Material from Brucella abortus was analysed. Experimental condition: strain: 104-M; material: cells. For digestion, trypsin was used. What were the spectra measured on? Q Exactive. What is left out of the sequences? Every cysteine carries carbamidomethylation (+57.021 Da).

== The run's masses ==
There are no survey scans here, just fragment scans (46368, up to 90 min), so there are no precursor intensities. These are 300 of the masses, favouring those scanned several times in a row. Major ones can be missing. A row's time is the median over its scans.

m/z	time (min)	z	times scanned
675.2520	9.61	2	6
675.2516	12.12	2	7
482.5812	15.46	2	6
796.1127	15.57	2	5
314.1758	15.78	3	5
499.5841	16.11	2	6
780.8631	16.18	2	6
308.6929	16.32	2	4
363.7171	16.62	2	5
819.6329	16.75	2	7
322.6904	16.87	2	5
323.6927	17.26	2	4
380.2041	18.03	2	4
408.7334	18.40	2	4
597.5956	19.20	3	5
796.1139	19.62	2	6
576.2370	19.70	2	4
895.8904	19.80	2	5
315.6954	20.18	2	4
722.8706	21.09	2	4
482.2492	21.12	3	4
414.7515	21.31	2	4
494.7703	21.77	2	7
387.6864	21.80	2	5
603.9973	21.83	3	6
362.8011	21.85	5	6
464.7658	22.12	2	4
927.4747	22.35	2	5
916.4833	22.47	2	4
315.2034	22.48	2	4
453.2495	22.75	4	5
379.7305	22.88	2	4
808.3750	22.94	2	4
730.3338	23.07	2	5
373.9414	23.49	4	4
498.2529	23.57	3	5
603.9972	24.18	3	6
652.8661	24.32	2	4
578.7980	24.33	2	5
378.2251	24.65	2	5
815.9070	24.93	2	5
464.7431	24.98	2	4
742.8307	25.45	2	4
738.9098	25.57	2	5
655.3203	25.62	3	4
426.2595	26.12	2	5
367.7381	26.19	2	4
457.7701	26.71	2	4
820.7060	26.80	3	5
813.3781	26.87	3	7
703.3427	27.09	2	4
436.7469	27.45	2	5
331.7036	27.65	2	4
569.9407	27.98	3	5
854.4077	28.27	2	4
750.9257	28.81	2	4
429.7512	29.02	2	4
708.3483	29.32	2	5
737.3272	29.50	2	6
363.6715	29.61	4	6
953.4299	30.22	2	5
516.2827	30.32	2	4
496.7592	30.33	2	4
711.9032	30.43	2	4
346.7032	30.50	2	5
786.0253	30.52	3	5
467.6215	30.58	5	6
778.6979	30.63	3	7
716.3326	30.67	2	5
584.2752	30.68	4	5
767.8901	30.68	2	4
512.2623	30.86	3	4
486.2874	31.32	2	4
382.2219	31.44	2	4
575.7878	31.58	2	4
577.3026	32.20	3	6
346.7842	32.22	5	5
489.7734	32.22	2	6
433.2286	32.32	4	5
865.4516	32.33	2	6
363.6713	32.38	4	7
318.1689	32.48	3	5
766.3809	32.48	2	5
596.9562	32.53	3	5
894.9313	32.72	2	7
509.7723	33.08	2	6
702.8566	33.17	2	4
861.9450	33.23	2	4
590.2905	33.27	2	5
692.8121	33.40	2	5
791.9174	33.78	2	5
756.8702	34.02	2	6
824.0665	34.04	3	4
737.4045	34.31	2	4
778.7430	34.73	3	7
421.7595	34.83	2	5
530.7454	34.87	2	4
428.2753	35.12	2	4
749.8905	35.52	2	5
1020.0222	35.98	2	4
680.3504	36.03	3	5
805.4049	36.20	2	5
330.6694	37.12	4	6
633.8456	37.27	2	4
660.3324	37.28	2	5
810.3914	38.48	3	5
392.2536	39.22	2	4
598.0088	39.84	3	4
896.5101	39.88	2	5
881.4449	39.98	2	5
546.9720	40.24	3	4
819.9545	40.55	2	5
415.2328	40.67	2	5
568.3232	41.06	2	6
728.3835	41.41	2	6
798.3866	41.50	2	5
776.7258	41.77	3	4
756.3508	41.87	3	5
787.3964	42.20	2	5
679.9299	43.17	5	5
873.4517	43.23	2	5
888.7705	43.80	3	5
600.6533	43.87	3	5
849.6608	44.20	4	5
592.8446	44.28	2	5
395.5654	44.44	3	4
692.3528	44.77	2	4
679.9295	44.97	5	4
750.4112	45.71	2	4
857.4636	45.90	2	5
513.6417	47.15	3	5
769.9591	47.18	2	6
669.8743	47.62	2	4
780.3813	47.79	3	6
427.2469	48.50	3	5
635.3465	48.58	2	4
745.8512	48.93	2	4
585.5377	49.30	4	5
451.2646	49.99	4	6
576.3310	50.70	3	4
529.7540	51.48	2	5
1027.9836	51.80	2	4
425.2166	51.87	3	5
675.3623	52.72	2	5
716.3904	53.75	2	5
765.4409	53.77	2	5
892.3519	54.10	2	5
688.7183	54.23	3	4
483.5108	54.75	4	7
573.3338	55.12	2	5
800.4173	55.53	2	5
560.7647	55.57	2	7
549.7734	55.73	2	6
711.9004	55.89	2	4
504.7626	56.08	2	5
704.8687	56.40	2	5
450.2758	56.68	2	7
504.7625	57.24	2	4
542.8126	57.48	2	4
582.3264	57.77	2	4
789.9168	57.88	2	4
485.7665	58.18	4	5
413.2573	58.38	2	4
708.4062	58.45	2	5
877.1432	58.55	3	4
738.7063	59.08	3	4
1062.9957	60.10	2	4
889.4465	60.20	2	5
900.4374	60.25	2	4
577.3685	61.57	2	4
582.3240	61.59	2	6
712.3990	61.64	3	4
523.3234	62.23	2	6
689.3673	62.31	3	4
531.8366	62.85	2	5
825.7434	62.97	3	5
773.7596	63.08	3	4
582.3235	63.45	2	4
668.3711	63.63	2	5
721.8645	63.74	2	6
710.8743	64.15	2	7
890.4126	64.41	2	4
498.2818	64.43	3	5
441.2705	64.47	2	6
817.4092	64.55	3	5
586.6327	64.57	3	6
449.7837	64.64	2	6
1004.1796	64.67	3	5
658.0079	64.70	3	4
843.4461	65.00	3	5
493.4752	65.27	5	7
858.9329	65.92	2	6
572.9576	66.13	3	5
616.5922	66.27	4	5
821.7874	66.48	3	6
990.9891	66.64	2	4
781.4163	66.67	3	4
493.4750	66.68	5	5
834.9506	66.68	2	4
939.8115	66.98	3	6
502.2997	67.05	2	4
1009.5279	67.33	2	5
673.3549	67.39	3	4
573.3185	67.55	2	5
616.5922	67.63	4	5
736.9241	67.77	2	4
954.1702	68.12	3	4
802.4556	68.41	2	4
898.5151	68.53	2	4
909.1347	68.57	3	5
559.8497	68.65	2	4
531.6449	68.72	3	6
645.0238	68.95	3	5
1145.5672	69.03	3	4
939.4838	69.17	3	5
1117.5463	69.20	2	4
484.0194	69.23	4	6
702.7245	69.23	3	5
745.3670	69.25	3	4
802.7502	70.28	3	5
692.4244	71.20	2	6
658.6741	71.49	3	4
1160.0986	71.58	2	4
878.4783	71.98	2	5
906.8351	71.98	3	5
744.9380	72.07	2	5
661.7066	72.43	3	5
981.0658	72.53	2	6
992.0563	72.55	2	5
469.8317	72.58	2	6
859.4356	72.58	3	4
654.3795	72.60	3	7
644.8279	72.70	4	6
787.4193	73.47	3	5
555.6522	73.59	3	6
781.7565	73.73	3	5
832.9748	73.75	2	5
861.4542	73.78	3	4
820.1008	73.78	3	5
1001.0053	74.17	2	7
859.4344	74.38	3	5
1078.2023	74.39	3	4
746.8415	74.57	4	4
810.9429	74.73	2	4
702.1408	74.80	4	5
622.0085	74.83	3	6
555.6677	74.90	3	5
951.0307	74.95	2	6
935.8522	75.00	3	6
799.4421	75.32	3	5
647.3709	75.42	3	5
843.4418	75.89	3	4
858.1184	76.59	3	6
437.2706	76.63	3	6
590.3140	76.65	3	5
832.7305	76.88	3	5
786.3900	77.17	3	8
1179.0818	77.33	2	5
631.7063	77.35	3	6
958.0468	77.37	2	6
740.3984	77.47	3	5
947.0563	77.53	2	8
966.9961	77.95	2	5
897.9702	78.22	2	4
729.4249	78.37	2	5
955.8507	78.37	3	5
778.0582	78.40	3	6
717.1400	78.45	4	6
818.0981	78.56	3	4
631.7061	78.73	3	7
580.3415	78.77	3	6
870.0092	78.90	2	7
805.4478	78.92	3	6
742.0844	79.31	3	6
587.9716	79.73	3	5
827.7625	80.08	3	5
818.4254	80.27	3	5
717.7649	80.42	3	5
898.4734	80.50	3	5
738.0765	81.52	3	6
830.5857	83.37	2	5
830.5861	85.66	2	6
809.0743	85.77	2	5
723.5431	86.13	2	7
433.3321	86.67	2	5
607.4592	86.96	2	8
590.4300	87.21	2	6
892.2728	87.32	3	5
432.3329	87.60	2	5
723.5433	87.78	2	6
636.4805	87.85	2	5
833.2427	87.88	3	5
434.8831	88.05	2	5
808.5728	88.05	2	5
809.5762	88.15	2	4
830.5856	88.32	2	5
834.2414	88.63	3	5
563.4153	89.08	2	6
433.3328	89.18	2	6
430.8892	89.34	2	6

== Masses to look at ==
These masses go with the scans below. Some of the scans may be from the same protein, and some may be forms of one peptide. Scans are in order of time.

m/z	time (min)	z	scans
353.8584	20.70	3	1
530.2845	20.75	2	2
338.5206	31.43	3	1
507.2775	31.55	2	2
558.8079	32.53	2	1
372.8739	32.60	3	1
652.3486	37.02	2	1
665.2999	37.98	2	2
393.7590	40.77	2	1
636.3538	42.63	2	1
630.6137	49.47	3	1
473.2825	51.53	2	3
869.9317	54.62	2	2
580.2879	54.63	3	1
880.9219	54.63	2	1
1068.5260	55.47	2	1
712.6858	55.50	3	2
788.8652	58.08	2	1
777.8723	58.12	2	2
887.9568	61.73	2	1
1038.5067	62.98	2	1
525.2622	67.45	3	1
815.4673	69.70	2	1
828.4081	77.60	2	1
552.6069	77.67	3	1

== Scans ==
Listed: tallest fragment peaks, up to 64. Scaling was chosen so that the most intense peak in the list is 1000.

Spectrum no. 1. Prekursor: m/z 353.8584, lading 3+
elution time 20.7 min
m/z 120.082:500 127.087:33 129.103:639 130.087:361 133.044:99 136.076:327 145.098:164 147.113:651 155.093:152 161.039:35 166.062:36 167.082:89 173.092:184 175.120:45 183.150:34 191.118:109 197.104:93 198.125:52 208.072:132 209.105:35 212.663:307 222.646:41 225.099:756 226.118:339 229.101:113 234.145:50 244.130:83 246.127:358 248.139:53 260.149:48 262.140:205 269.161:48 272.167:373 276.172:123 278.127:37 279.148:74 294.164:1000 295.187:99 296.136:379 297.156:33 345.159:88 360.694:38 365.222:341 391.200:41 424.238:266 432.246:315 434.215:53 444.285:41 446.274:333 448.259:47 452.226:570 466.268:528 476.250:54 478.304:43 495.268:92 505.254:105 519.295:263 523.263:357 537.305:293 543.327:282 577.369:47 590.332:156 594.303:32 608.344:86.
Peak labels: y_1 147.113, y_3 365.222, y_4 466.268, y_5 537.305, y_6 608.344, b_2 225.099, b_3 296.136, b_5 452.226, b_6 523.263, b_7 594.303, y_1-H2O 129.103, y_1-NH3 130.087, y_2-H2O 276.172, y_4-H2O 448.259, y_5-H2O 519.295, y_5-H2O++ 260.149, y_6-H2O 590.332, b_3-H2O 278.127, b_5-H2O 434.215, b_6-H2O 505.254, a_2 197.104, a_6 495.268, internal AT-CO 145.098, internal AT 173.092, internal HA 209.105, internal AAT-H2O 226.118, internal AAT 244.130, internal ATAF 391.200, imm(F) 120.082
Likeliest peptide: SHAGVAATAFK (prob. 0.99)
From: Aspartokinase (BruAb1_1850, Q57B20)

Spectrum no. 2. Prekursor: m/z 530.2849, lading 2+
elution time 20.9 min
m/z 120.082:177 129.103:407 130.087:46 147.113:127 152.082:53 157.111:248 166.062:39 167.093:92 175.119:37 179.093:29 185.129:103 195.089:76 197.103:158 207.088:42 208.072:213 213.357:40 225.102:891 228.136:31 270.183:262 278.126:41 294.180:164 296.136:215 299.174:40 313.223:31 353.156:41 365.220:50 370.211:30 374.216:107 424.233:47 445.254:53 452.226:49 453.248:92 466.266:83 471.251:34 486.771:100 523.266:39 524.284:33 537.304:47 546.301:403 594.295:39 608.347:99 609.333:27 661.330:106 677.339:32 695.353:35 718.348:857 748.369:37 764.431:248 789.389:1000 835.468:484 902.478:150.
The same neutral mass as scan 1, in a different charge state and at about the same time. Shared peaks include scan 1's b_5, b_6, b_7, y_1, y_3, y_4, y_5 and y_6.
Peak labels: y_1 147.113, y_2 294.180, y_3 365.220, y_4 466.266, y_5 537.304, y_6 608.347, y_8 764.431, y_9 835.468, y_10++ 486.771, b_2 225.102, b_3 296.136, b_4 353.156, b_5 452.226, b_6 523.266, b_7 594.295, b_8 695.353, y_1-H2O 129.103, y_1-NH3 130.087, b_2-H2O 207.088, b_3-H2O 278.126, b_8-H2O 677.339, b_9-H2O 748.369, a_2 197.103, a_5 424.233, internal AGV 228.136, internal AGVA 299.174, imm(F) 120.082
Likeliest peptide: SHAGVAATAFK (prob. 0.99)
From: Aspartokinase (BruAb1_1850, Q57B20)

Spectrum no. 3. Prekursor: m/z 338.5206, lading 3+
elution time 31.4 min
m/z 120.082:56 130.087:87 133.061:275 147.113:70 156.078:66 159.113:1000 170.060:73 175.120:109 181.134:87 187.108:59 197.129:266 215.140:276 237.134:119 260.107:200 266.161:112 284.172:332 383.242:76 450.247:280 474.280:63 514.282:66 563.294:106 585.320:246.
Peak labels: y_1 147.113, y_2 284.172, y_3 383.242, y_4 514.282, y_5 585.320, b_2 187.108, y_1-NH3 130.087, y_2-H2O 266.161, a_2 159.113, internal VH 237.134
Likeliest peptide: SVELAMVHK (prob. 0.99)
From: Aspartokinase (BruAb1_1850, Q57B20)

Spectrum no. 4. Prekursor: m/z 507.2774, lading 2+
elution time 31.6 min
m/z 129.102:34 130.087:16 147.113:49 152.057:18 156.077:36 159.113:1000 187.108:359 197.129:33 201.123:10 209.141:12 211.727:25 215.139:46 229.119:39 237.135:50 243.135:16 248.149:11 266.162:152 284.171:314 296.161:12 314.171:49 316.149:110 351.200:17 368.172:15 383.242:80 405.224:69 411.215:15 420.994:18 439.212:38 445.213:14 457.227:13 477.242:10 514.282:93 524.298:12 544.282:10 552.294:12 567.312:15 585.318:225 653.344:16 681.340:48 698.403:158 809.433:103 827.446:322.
Same neutral mass as scan 3, at another charge and at about the same time. Shared peaks include scan 3's b_2, y_1, y_2, y_3, y_4 and y_5.
Peak labels: y_1 147.113, y_2 284.171, y_3 383.242, y_4 514.282, y_5 585.318, y_6 698.403, y_7 827.446, b_2 187.108, b_3 316.149, y_1-H2O 129.102, y_1-NH3 130.087, y_2-H2O 266.162, y_7-H2O 809.433, y_7-H2O++ 405.224, a_2 159.113, internal VE-CO 201.123, internal VH-CO 209.141, internal EL-CO 215.139, internal VE 229.119, internal VH 237.135, internal EL 243.135, internal ELA-H2O 296.161, internal ELA 314.171, internal AMVH 439.212, internal ELAM 445.213
Likeliest peptide: SVELAMVHK (prob. 0.99)
From: Aspartokinase (BruAb1_1850, Q57B20)

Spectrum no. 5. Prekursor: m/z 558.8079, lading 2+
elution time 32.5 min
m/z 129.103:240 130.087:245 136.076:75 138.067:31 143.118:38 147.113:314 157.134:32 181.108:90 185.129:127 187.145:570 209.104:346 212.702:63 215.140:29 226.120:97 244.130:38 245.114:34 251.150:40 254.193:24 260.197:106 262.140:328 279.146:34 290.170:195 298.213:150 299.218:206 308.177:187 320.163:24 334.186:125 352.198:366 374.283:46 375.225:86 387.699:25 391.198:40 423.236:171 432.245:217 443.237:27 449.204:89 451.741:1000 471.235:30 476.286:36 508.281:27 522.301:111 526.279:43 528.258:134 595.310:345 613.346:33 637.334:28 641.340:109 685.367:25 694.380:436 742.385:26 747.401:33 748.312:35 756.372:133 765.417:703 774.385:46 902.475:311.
Peak labels: y_1 147.113, y_2 262.140, y_3 375.225, y_4 432.245, y_5 595.310, y_6 694.380, y_7 765.417, y_8 902.475, y_8++ 451.741, y_9++ 508.281, b_2 215.140, b_3 352.198, b_4 423.236, b_5 522.301, b_6 685.367, b_7 742.385, y_1-H2O 129.103, y_1-NH3 130.087, y_2-H2O 244.130, y_2-NH3 245.114, y_7-H2O 747.401, b_3-H2O 334.186, a_2 187.145, internal HA-CO 181.108, internal HA 209.104, internal LH 251.150, internal VYG 320.163, internal AVYG 391.198, internal YGLD 449.204, internal HAVY 471.235, imm(Y) 136.076
Likeliest peptide: TLHAVYGLDK (prob. 0.99)
From: Aspartokinase (BruAb1_1850, Q57B20)

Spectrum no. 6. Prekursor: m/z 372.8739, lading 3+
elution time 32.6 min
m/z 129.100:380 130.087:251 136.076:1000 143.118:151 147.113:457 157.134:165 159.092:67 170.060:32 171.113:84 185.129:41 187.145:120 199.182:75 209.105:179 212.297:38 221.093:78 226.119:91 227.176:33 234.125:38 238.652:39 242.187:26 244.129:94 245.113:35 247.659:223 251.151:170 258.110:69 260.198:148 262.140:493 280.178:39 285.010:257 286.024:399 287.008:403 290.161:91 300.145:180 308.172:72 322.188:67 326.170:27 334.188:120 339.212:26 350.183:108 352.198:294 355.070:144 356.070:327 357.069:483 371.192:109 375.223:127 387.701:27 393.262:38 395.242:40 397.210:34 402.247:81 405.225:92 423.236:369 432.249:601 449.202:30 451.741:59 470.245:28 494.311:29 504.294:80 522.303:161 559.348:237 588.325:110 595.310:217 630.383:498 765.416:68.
Same neutral mass as scan 5, in a different charge state and at about the same time. Recurring here: scan 5's b_5, y_1, y_2, y_3, y_4, y_5, y_7 and y_8++.
Peak labels: y_1 147.113, y_2 262.140, y_3 375.223, y_4 432.249, y_5 595.310, y_7 765.416, y_8++ 451.741, b_3 352.198, b_4 423.236, b_5 522.303, y_1-NH3 130.087, y_2-H2O 244.129, y_2-NH3 245.113, b_3-H2O 334.188, b_4-H2O 405.225, b_5-H2O 504.294, a_2 187.145, a_4 395.242, a_5 494.311, internal AV-CO 143.118, internal AV 171.113, internal HA 209.105, internal YG 221.093, internal LH 251.151, internal HAV 308.172, internal LHA 322.188, internal YGLD 449.202, imm(Y) 136.076
Likeliest peptide: TLHAVYGLDK (prob. 0.99)
From: Aspartokinase (BruAb1_1850, Q57B20)

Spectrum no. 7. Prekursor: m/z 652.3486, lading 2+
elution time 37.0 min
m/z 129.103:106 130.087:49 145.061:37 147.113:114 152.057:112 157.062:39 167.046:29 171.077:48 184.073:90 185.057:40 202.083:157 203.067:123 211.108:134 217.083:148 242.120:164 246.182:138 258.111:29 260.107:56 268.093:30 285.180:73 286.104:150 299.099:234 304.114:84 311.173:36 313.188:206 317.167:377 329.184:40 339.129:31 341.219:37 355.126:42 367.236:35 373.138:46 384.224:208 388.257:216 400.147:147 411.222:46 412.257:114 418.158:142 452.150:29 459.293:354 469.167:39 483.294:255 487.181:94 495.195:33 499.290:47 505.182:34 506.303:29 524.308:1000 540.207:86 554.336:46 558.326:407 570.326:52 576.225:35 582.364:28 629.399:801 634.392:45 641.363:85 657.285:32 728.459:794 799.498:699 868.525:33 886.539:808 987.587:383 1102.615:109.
Peak labels: y_1 147.113, y_2 246.182, y_4 388.257, y_5 459.293, y_7 629.399, y_9 799.498, y_10 886.539, y_11 987.587, y_12 1102.615, b_3 202.083, b_5 418.158, b_7 576.225, y_1-H2O 129.103, y_1-NH3 130.087, y_10-H2O 868.525, b_3-H2O 184.073, b_4-H2O 299.099, b_5-H2O 400.147, b_6-H2O 487.181, b_8-H2O 657.285, internal GS 145.061, internal SD-H2O 185.057, internal SD 203.067, internal DT 217.083, internal SDT-H2O 286.104, internal SDT 304.114, internal AVAA 313.188, internal SAVA 329.184, internal AVAV 341.219
Likeliest peptide: GGSDTSAVAVAAAVK (prob. 0.99)
From: Aspartokinase (BruAb1_1850, Q57B20)

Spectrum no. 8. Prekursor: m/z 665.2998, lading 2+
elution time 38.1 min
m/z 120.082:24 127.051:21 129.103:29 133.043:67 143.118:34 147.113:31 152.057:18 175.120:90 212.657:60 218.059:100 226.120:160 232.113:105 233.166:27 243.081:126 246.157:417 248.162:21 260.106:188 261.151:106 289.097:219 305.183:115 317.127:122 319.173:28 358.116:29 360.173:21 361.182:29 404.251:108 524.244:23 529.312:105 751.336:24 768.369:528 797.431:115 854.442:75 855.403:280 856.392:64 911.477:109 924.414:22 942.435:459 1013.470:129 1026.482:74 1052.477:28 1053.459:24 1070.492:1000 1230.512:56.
Peak labels: y_1 175.120, y_2 246.157, y_3 361.182, y_4 524.244, y_6 768.369, y_7 855.403, y_8 942.435, y_9 1013.470, y_10 1070.492, y_11 1230.512, b_2 260.106, b_3 317.127, y_6-NH3 751.336, y_8-H2O 924.414, y_10-H2O 1052.477, y_10-NH3 1053.459, a_2 232.113, internal CG 218.059, internal CGA 289.097, imm(F) 120.082, imm(C(cam)) 133.043
Likeliest peptide: VCGASSPFYDAR (prob. 0.99)
From: Aspartokinase (BruAb1_1850, Q57B20)

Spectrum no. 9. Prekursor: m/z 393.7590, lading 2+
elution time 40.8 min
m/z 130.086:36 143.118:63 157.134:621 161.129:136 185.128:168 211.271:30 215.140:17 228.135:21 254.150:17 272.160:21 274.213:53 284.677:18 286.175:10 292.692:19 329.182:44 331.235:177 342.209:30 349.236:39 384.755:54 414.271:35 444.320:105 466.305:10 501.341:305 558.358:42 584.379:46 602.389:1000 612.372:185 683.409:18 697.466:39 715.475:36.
Peak labels: none
Likeliest peptide: unknown

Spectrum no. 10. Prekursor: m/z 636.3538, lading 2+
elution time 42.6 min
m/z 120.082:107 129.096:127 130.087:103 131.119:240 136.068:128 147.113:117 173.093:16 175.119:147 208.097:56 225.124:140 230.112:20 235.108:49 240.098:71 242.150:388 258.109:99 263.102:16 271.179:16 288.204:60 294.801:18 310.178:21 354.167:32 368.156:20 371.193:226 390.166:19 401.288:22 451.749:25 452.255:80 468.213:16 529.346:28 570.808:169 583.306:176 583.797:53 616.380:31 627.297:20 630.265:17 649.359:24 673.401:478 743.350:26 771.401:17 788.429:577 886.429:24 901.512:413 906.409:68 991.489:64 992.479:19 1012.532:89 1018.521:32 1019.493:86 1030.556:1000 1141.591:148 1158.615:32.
Peak labels: y_1 175.119, y_2 288.204, y_3 401.288, y_4 529.346, y_5 616.380, y_6 673.401, y_7 788.429, y_8 901.512, y_9 1030.556, y_10 1158.615, b_2 242.150, b_3 371.193, y_2-NH3 271.179, y_7-NH3 771.401, y_10-NH3 1141.591, y_10-H2O++ 570.808, b_2-NH3 225.124, b_3-NH3 354.167, internal QE-CO 230.112, internal QE-H2O 240.098, internal QE 258.109
Likeliest peptide: IQEIDGSQIIR (prob. 0.99)
From: Aspartokinase (BruAb1_1850, Q57B20)

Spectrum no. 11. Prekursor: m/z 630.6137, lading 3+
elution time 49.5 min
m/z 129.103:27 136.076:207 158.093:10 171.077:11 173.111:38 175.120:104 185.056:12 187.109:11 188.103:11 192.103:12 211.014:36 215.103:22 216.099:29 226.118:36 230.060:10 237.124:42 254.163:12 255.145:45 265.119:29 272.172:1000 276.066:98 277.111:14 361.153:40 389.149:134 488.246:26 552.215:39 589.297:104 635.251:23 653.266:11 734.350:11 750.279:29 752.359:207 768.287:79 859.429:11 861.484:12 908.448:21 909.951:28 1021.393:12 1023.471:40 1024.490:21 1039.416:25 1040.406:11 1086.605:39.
Peak labels: y_1 175.120, y_2 272.172, y_4 488.246, y_5 589.297, y_6 752.359, y_8 908.448, y_9 1023.471, b_2 276.066, b_3 389.149, b_4 552.215, b_5 653.266, b_6 768.287, b_9 1039.416, y_1-NH3 158.093, y_2-H2O 254.163, y_2-NH3 255.145, y_6-H2O 734.350, b_5-H2O 635.251, b_6-H2O 750.279, b_9-H2O 1021.393, a_3 361.153, internal DV-CO 187.109, internal DV 215.103, internal YT-CO 237.124, internal YT 265.119, imm(Y) 136.076
Likeliest peptide: CDIYTDVDGVYTTDPR (prob. 0.99)
From: Aspartokinase (BruAb1_1850, Q57B20)

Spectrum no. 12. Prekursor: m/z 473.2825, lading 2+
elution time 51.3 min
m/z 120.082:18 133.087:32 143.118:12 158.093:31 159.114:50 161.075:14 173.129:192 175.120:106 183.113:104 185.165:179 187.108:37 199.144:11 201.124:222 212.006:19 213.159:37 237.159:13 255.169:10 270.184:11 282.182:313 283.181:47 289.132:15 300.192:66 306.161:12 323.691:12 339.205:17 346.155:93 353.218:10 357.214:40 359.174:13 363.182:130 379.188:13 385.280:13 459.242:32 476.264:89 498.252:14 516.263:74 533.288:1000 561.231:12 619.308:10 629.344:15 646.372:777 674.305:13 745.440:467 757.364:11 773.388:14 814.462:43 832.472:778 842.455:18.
Peak labels: y_1 175.120, y_2 306.161, y_3 363.182, y_4 476.264, y_5 533.288, y_6 646.372, y_6++ 323.691, y_7 745.440, y_8 832.472, b_2 201.124, b_3 300.192, y_1-NH3 158.093, y_2-NH3 289.132, y_3-NH3 346.155, y_4-NH3 459.242, y_5-NH3 516.263, y_6-NH3 629.344, y_8-H2O 814.462, b_2-H2O 183.113, b_3-H2O 282.182, a_2 173.129, internal SV-CO 159.114, internal VI-CO 185.165, internal SV 187.108, internal VI 213.159, internal VIG 270.184, internal SVIG 357.214, internal GIGM 359.174
Likeliest peptide: ISVIGIGMR (prob. 0.99)
From: Aspartokinase (BruAb1_1850, Q57B20)

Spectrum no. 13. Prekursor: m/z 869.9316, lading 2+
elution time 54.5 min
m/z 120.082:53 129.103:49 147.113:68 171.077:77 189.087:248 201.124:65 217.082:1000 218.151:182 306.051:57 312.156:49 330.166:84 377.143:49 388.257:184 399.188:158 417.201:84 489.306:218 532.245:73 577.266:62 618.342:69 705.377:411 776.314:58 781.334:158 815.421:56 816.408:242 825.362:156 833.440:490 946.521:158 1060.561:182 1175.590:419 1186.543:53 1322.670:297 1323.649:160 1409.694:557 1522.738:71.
Peak labels: y_1 147.113, y_2 218.151, y_4 388.257, y_5 489.306, y_6 618.342, y_7 705.377, y_8 833.440, y_9 946.521, y_10 1060.561, y_11 1175.590, y_12 1322.670, y_13 1409.694, b_2 217.082, b_3 330.166, b_4 417.201, y_1-H2O 129.103, y_2-NH3 201.124, y_8-H2O 815.421, y_8-NH3 816.408, b_3-H2O 312.156, b_4-H2O 399.188, b_7-NH3 776.314, a_2 189.087, internal FDN 377.143, imm(F) 120.082
Likeliest peptide: SEISFDNIQSETGLAK (prob. 0.99)
From: Aspartokinase (BruAb1_1850, Q57B20)

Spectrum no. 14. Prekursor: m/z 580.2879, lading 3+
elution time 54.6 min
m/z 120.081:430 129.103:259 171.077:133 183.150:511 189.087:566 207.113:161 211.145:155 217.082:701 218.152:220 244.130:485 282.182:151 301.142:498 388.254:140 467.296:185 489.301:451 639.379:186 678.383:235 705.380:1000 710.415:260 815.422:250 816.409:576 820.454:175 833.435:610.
The same neutral mass as scan 13, at another charge and at about the same time. Shared peaks include scan 13's b_2, y_2, y_4, y_5, y_7 and y_8.
Peak labels: y_2 218.152, y_4 388.254, y_5 489.301, y_7 705.380, y_8 833.435, b_2 217.082, y_1-H2O 129.103, y_8-H2O 815.422, y_8-NH3 816.409, a_2 189.087, imm(F) 120.081
Likeliest peptide: SEISFDNIQSETGLAK (prob. 0.90)
From: Aspartokinase (BruAb1_1850, Q57B20)

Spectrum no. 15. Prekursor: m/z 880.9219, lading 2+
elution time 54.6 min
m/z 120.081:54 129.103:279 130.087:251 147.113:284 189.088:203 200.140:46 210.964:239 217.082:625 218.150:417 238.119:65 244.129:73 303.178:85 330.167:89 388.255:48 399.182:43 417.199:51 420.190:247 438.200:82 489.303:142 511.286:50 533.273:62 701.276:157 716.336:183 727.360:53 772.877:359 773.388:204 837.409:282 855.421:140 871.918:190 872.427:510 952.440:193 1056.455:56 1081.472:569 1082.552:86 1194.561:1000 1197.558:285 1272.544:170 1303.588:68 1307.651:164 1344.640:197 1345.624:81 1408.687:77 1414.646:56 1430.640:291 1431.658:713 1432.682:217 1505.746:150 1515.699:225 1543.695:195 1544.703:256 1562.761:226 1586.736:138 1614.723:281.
Compared with scan 13, the neutral mass is about 21.98 Da heavier. Recurring here: scan 13's b_2, b_3, b_4, y_1, y_2, y_4 and y_5. Shifted by that mass: that scan's y_7 to 727.360, y_8 to 855.421, y_10 to 1082.552, y_11 to 1197.558, y_12 to 1344.640.
Peak labels: y_1 147.113, y_2 218.150, y_4 388.255, y_5 489.303, y_7 727.360, y_8 855.421, y_10 1082.552, y_11 1197.558, y_12 1344.640, y_13 1431.658, y_13++ 716.336, y_14++ 772.877, y_15++ 837.409, b_2 217.082, b_3 330.167, b_4 417.199, b_11 1272.544, b_14 1543.695, b_15 1614.723, y_1-H2O 129.103, y_1-NH3 130.087, y_2-H2O 200.140, y_10-NH3++ 533.273, y_13-NH3 1414.646, b_4-H2O 399.182, a_2 189.088, a_14 1515.699, a_15 1586.736, precursor-H2O++ 871.918, imm(F) 120.081, b_14 iso1 1544.703
Likeliest peptide: SEISFDNIQSETGLAK with a sodium ion in place of a proton (+21.982 Da); the site is not settled (prob. 0.90)
From: Aspartokinase (BruAb1_1850, Q57B20)

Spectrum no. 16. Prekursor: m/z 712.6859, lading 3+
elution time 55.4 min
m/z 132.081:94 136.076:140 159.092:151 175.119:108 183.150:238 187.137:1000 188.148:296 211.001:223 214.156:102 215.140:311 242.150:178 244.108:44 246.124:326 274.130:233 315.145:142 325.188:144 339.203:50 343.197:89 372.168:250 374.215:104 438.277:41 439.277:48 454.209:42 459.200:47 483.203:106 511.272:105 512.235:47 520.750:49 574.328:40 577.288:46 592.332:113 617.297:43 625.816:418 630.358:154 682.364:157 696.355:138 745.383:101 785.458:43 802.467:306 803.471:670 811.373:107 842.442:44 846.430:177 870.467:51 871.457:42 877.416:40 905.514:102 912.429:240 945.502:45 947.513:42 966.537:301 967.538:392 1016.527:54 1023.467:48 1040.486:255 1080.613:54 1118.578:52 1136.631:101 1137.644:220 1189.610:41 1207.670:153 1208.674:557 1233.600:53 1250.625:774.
Peak labels: y_1 175.119, y_4 374.215, y_5 511.272, y_7 696.355, y_8 811.373, y_9 912.429, y_10 1040.486, y_10++ 520.750, y_11++ 577.288, y_12 1250.625, y_12++ 625.816, y_13++ 682.364, b_4 459.200, y_10-NH3 1023.467, y_10-NH3++ 512.235, y_12-NH3 1233.600, y_12-NH3++ 617.297, a_2 246.124, internal IQT-H2O 325.188, internal QIP 339.203, internal IQT 343.197, internal WQG 372.168, imm(W) 159.092
Likeliest peptide: SWQGWQIPIQTDNAHGAAR (prob. 0.99)
From: Aspartokinase (BruAb1_1850, Q57B20)

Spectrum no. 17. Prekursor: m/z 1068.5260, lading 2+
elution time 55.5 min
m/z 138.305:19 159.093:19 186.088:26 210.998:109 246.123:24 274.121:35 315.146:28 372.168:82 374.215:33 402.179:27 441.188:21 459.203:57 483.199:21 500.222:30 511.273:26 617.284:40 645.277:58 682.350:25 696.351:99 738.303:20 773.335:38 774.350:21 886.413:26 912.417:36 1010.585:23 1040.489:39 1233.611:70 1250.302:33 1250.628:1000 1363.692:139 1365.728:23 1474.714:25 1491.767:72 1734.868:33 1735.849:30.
The same neutral mass as scan 16, at another charge and at about the same time. The peaks in common include scan 16's b_4, y_4, y_5, y_7, y_9, y_10, y_12 and y_13++.
Peak labels: y_4 374.215, y_5 511.273, y_7 696.351, y_9 912.417, y_10 1040.489, y_12 1250.628, y_13 1363.692, y_13++ 682.350, y_14 1491.767, y_16 1734.868, b_2 274.121, b_3 402.179, b_4 459.203, b_5 645.277, b_6 773.335, b_7 886.413, y_12-NH3 1233.611, y_14-NH3 1474.714, b_4-H2O 441.188, a_2 246.123, a_5 617.284, internal QG 186.088, internal WQ 315.146, internal WQG 372.168, internal QGWQ 500.222, imm(W) 159.093
Likeliest peptide: SWQGWQIPIQTDNAHGAAR (prob. 0.99)
From: Aspartokinase (BruAb1_1850, Q57B20)

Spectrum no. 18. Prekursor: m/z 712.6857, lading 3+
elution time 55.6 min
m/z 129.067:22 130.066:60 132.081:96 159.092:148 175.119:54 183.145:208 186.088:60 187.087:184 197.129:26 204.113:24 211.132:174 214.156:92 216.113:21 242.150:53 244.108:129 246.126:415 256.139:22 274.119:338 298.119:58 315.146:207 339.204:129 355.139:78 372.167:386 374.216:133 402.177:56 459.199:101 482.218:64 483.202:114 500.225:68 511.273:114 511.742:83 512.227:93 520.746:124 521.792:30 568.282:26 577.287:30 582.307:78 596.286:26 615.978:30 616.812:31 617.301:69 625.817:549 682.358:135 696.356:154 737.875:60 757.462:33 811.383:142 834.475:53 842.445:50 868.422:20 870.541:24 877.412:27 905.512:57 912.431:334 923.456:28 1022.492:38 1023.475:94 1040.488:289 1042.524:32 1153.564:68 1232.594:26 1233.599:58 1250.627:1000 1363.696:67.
The same precursor as scan 16 and at about the same time. The peaks in common include scan 16's y_8, y_9, y_10, y_10++, y_11++, y_12, y_12++ and y_13++.
Peak labels: y_1 175.119, y_4 374.216, y_5 511.273, y_5++ 256.139, y_6 582.307, y_7 696.356, y_8 811.383, y_9 912.431, y_10 1040.488, y_10++ 520.746, y_11 1153.564, y_11++ 577.287, y_12 1250.627, y_12++ 625.817, y_13 1363.696, y_13++ 682.358, b_2 274.119, b_3 402.177, b_4 459.199, y_10-H2O 1022.492, y_10-NH3 1023.475, y_10-H2O++ 511.742, y_10-NH3++ 512.227, y_11-H2O++ 568.282, y_12-H2O 1232.594, y_12-NH3 1233.599, y_12-H2O++ 616.812, y_12-NH3++ 617.301, y_14-NH3++ 737.875, y_17-NH3++ 923.456, b_7-H2O 868.422, a_2 246.126, internal GA 129.067, internal QG 186.088, internal QI-CO 214.156, internal GW-CO 216.113, internal QI 242.150, internal GW 244.108, internal WQ 315.146, internal QIP 339.204, internal WQG 372.167, internal QGWQ 500.225, imm(W) 159.092
Likeliest peptide: SWQGWQIPIQTDNAHGAAR (prob. 0.99)
From: Aspartokinase (BruAb1_1850, Q57B20)

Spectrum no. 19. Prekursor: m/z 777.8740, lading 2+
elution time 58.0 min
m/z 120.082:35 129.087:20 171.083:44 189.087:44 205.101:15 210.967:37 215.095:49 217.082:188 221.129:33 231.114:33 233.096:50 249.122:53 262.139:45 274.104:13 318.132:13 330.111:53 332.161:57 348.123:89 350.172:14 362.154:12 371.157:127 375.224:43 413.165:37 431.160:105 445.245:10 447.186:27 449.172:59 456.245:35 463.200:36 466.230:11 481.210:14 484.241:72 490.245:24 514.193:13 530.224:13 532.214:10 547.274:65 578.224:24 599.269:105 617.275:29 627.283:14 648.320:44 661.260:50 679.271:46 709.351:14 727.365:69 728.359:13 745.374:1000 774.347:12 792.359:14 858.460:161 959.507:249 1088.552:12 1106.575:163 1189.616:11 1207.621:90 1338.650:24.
Peak labels: y_2 262.139, y_3 375.224, y_5 547.274, y_6 648.320, y_7 745.374, y_8 858.460, y_9 959.507, y_10 1106.575, y_11 1207.621, b_2 217.082, b_3 348.123, b_4 449.172, y_7-H2O 727.365, y_11-H2O 1189.616, b_3-H2O 330.111, b_4-H2O 431.160, b_5-H2O 578.224, b_6-H2O 679.271, b_7-H2O 792.359, a_2 189.087, internal MT-CO 205.101, internal TF-CO 221.129, internal TF-H2O 231.114, internal MT 233.096, internal TF 249.122, internal TGD 274.104, internal TFT-H2O 332.161, internal TFT 350.172, internal PTGD 371.157, internal MTFT 481.210, internal PTGDI 484.241, internal PTGDID 599.269, imm(F) 120.082
Likeliest peptide: TDMTFTIPTGDIDK (prob. 0.99)
From: Aspartokinase (BruAb1_1850, Q57B20)

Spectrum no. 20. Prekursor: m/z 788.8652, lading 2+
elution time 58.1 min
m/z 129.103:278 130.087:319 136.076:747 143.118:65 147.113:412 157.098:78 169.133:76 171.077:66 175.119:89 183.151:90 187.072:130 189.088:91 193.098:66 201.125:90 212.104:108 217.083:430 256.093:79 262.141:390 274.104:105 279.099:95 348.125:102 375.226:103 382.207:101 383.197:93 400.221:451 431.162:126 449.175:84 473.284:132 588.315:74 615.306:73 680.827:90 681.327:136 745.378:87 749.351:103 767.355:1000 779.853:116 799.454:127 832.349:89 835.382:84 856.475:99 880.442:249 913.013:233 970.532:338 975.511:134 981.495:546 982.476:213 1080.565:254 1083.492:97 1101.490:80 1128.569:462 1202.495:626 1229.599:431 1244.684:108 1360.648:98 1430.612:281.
Compared with scan 19, the neutral mass is about 21.98 Da heavier. Shared peaks include that scan's b_2, b_3, b_4, y_2 and y_3. Shifted by that mass: that scan's y_7 to 767.355, y_8 to 880.442, y_9 to 981.495, y_10 to 1128.569, y_11 to 1229.599.
Peak labels: y_1 147.113, y_2 262.141, y_3 375.226, y_7 767.355, y_8 880.442, y_9 981.495, y_10 1128.569, y_11 1229.599, y_11++ 615.306, y_12 1360.648, y_12++ 680.827, b_2 217.083, b_3 348.125, b_4 449.175, b_11 1202.495, b_13 1430.612, y_1-H2O 129.103, y_1-NH3 130.087, y_7-H2O 749.351, b_4-H2O 431.162, a_2 189.088, precursor-H2O++ 779.853, y_12++ iso1 681.327
Likeliest peptide: TDMTFTIPTGDIDK plus a sodium ion in place of a proton (+21.982 Da), site not determined (prob. 0.90)
From: Aspartokinase (BruAb1_1850, Q57B20)

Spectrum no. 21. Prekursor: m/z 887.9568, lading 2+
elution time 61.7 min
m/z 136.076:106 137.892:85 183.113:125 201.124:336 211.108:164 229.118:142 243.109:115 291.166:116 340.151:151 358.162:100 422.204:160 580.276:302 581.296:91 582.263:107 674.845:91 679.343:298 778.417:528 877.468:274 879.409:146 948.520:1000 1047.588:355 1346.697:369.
Peak labels: y_3 291.166, y_4 422.204, y_6 580.276, y_7 679.343, y_8 778.417, y_9 877.468, y_10 948.520, y_11 1047.588, y_14 1346.697, b_2 229.118, b_3 358.162, b_2-H2O 211.108, b_3-H2O 340.151, a_2 201.124, internal NQ 243.109
Likeliest peptide: EVEAGNQVAVVVSAMSGK (prob. 0.99)
From: Aspartokinase (BruAb1_1850, Q57B20)

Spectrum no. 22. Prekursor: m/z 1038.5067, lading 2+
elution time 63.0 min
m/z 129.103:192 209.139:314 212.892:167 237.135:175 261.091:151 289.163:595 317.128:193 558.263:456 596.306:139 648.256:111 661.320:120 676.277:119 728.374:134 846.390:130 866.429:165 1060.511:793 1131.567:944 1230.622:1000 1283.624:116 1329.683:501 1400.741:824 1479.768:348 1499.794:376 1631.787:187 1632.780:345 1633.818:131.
Peak labels: y_2 289.163, y_5 558.263, y_7 728.374, y_10 1060.511, y_11 1131.567, y_12 1230.622, y_13 1329.683, y_14 1400.741, y_15 1499.794, b_2 261.091, b_6 676.277, b_8 846.390, internal MGQ 317.128
Likeliest peptide: MEMGQVAVVAGFQGIGPDNR (prob. 0.99)
From: Aspartokinase (BruAb1_1850, Q57B20)

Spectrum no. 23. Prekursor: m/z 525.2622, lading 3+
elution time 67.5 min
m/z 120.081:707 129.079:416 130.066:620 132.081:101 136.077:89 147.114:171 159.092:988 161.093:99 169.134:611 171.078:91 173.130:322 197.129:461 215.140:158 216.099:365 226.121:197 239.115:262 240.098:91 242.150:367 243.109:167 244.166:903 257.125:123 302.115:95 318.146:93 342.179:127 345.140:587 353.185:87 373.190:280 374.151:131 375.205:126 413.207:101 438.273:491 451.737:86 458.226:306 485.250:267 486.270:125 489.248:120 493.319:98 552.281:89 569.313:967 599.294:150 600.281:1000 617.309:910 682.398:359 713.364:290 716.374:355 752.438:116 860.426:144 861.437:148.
Peak labels: y_1 147.114, y_2 244.166, y_3 375.205, y_4 489.248, y_5 617.309, y_6 716.374, y_7++ 451.737, b_2 216.099, b_3 345.140, b_4 458.226, y_5-NH3 600.281, internal VQN 342.179, internal QNM 374.151, imm(W) 159.092
Likeliest peptide: TNELVDWVQNMPK (prob. 0.99)
From: Aspartokinase (BruAb1_1850, Q57B20)

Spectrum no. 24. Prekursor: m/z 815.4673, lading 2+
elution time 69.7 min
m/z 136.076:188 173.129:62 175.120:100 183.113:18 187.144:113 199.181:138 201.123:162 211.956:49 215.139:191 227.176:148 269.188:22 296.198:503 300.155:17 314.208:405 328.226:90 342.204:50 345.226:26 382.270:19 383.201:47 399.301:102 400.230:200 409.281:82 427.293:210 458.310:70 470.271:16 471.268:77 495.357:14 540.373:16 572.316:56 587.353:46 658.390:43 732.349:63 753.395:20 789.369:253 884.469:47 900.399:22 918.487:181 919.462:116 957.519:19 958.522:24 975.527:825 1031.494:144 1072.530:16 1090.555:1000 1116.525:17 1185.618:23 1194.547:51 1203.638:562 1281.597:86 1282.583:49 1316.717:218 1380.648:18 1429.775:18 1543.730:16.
Peak labels: y_1 175.120, y_3 345.226, y_4 458.310, y_5 587.353, y_6 658.390, y_9 975.527, y_10 1090.555, y_11 1203.638, y_12 1316.717, b_2 201.123, b_3 314.208, b_4 427.293, b_5 540.373, y_9-H2O 957.519, y_11-H2O 1185.618, b_2-H2O 183.113, b_3-H2O 296.198, b_4-H2O 409.281, a_2 173.129, internal IL-CO 199.181, internal IL 227.176, internal LID 342.204, imm(Y) 136.076
Likeliest peptide: ISILIDGPYAELAVR (prob. 0.99)
From: Aspartokinase (BruAb1_1850, Q57B20)

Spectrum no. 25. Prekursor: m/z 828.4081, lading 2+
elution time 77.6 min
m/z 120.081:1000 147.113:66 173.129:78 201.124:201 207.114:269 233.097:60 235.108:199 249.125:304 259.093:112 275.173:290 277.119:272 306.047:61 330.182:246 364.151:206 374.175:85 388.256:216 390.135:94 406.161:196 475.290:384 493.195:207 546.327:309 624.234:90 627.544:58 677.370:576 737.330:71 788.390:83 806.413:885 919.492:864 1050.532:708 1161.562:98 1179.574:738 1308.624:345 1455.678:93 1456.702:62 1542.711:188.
Peak labels: y_1 147.113, y_3 275.173, y_4 388.256, y_5 475.290, y_6 546.327, y_7 677.370, y_8 806.413, y_9 919.492, y_10 1050.532, y_11 1179.574, y_12 1308.624, y_13 1455.678, y_14 1542.711, b_2 201.124, b_6 737.330, y_8-H2O 788.390, y_11-H2O 1161.562, b_3-H2O 330.182, a_2 173.129, internal SF-CO 207.114, internal SF 235.108, internal FE-CO 249.125, internal EE 259.093, internal FE 277.119, internal SFE 364.151, internal EML 374.175, internal EEM 390.135, internal FEE 406.161, internal SFEE 493.195, imm(F) 120.081
Likeliest peptide: ISFEEMLEMASLGAK (prob. 0.99)
From: Aspartokinase (BruAb1_1850, Q57B20)

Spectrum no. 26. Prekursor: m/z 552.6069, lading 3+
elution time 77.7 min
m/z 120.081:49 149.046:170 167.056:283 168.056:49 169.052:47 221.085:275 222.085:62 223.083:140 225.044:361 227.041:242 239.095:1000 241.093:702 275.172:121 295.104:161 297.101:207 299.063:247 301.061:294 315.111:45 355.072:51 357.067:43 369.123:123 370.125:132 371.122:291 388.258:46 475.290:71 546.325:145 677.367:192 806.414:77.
The same neutral mass as scan 25, in a different charge state and at about the same time. Recurring here: that scan's y_3, y_4, y_5, y_6, y_7 and y_8.
Peak labels: y_3 275.172, y_4 388.258, y_5 475.290, y_6 546.325, y_7 677.367, y_8 806.414, imm(F) 120.081
Likeliest peptide: ISFEEMLEMASLGAK (prob. 0.90)
From: Aspartokinase (BruAb1_1850, Q57B20)

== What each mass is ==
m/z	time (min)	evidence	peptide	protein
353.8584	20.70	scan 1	SHAGVAATAFK	Aspartokinase (Q57B20)
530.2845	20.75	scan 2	SHAGVAATAFK	Aspartokinase (Q57B20)
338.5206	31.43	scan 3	SVELAMVHK	Aspartokinase (Q57B20)
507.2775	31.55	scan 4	SVELAMVHK	Aspartokinase (Q57B20)
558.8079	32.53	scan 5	TLHAVYGLDK	Aspartokinase (Q57B20)
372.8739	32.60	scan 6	TLHAVYGLDK	Aspartokinase (Q57B20)
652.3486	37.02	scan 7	GGSDTSAVAVAAAVK	Aspartokinase (Q57B20)
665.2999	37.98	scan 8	VCGASSPFYDAR	Aspartokinase (Q57B20)
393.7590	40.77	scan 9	unassigned	-
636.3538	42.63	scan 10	IQEIDGSQIIR	Aspartokinase (Q57B20)
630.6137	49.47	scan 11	CDIYTDVDGVYTTDPR	Aspartokinase (Q57B20)
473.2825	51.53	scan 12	ISVIGIGMR	Aspartokinase (Q57B20)
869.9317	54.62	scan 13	SEISFDNIQSETGLAK	Aspartokinase (Q57B20)
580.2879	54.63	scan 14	SEISFDNIQSETGLAK	Aspartokinase (Q57B20)
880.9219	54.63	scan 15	SEISFDNIQSETGLAK + a sodium ion in place of a proton (+21.982 Da) (site open)	Aspartokinase (Q57B20)
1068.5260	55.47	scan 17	SWQGWQIPIQTDNAHGAAR	Aspartokinase (Q57B20)
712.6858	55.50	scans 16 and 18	SWQGWQIPIQTDNAHGAAR	Aspartokinase (Q57B20)
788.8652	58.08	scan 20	TDMTFTIPTGDIDK and a sodium ion in place of a proton (+21.982 Da), position not fixed by the fragments	Aspartokinase (Q57B20)
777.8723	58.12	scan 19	TDMTFTIPTGDIDK	Aspartokinase (Q57B20)
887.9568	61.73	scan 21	EVEAGNQVAVVVSAMSGK	Aspartokinase (Q57B20)
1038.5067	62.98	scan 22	MEMGQVAVVAGFQGIGPDNR	Aspartokinase (Q57B20)
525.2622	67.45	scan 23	TNELVDWVQNMPK	Aspartokinase (Q57B20)
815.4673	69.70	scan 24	ISILIDGPYAELAVR	Aspartokinase (Q57B20)
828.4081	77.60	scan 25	ISFEEMLEMASLGAK	Aspartokinase (Q57B20)
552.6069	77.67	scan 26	ISFEEMLEMASLGAK	Aspartokinase (Q57B20)

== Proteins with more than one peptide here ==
- Scans 1, 2, 3, 4, 5, 6, 7, 8, 10, 11, 12, 13, 14, 15, 16, 17, 18, 19, 20, 21, 22, 23, 24, 25 and 26: 16 peptides of Aspartokinase (BruAb1_1850, Q57B20). These scans cover residues 29-71, 101-130, 132-151, 158-172, 176-191, 202-216, 222-230, 322-335, 345-380 and 399-423 of its 423 residues.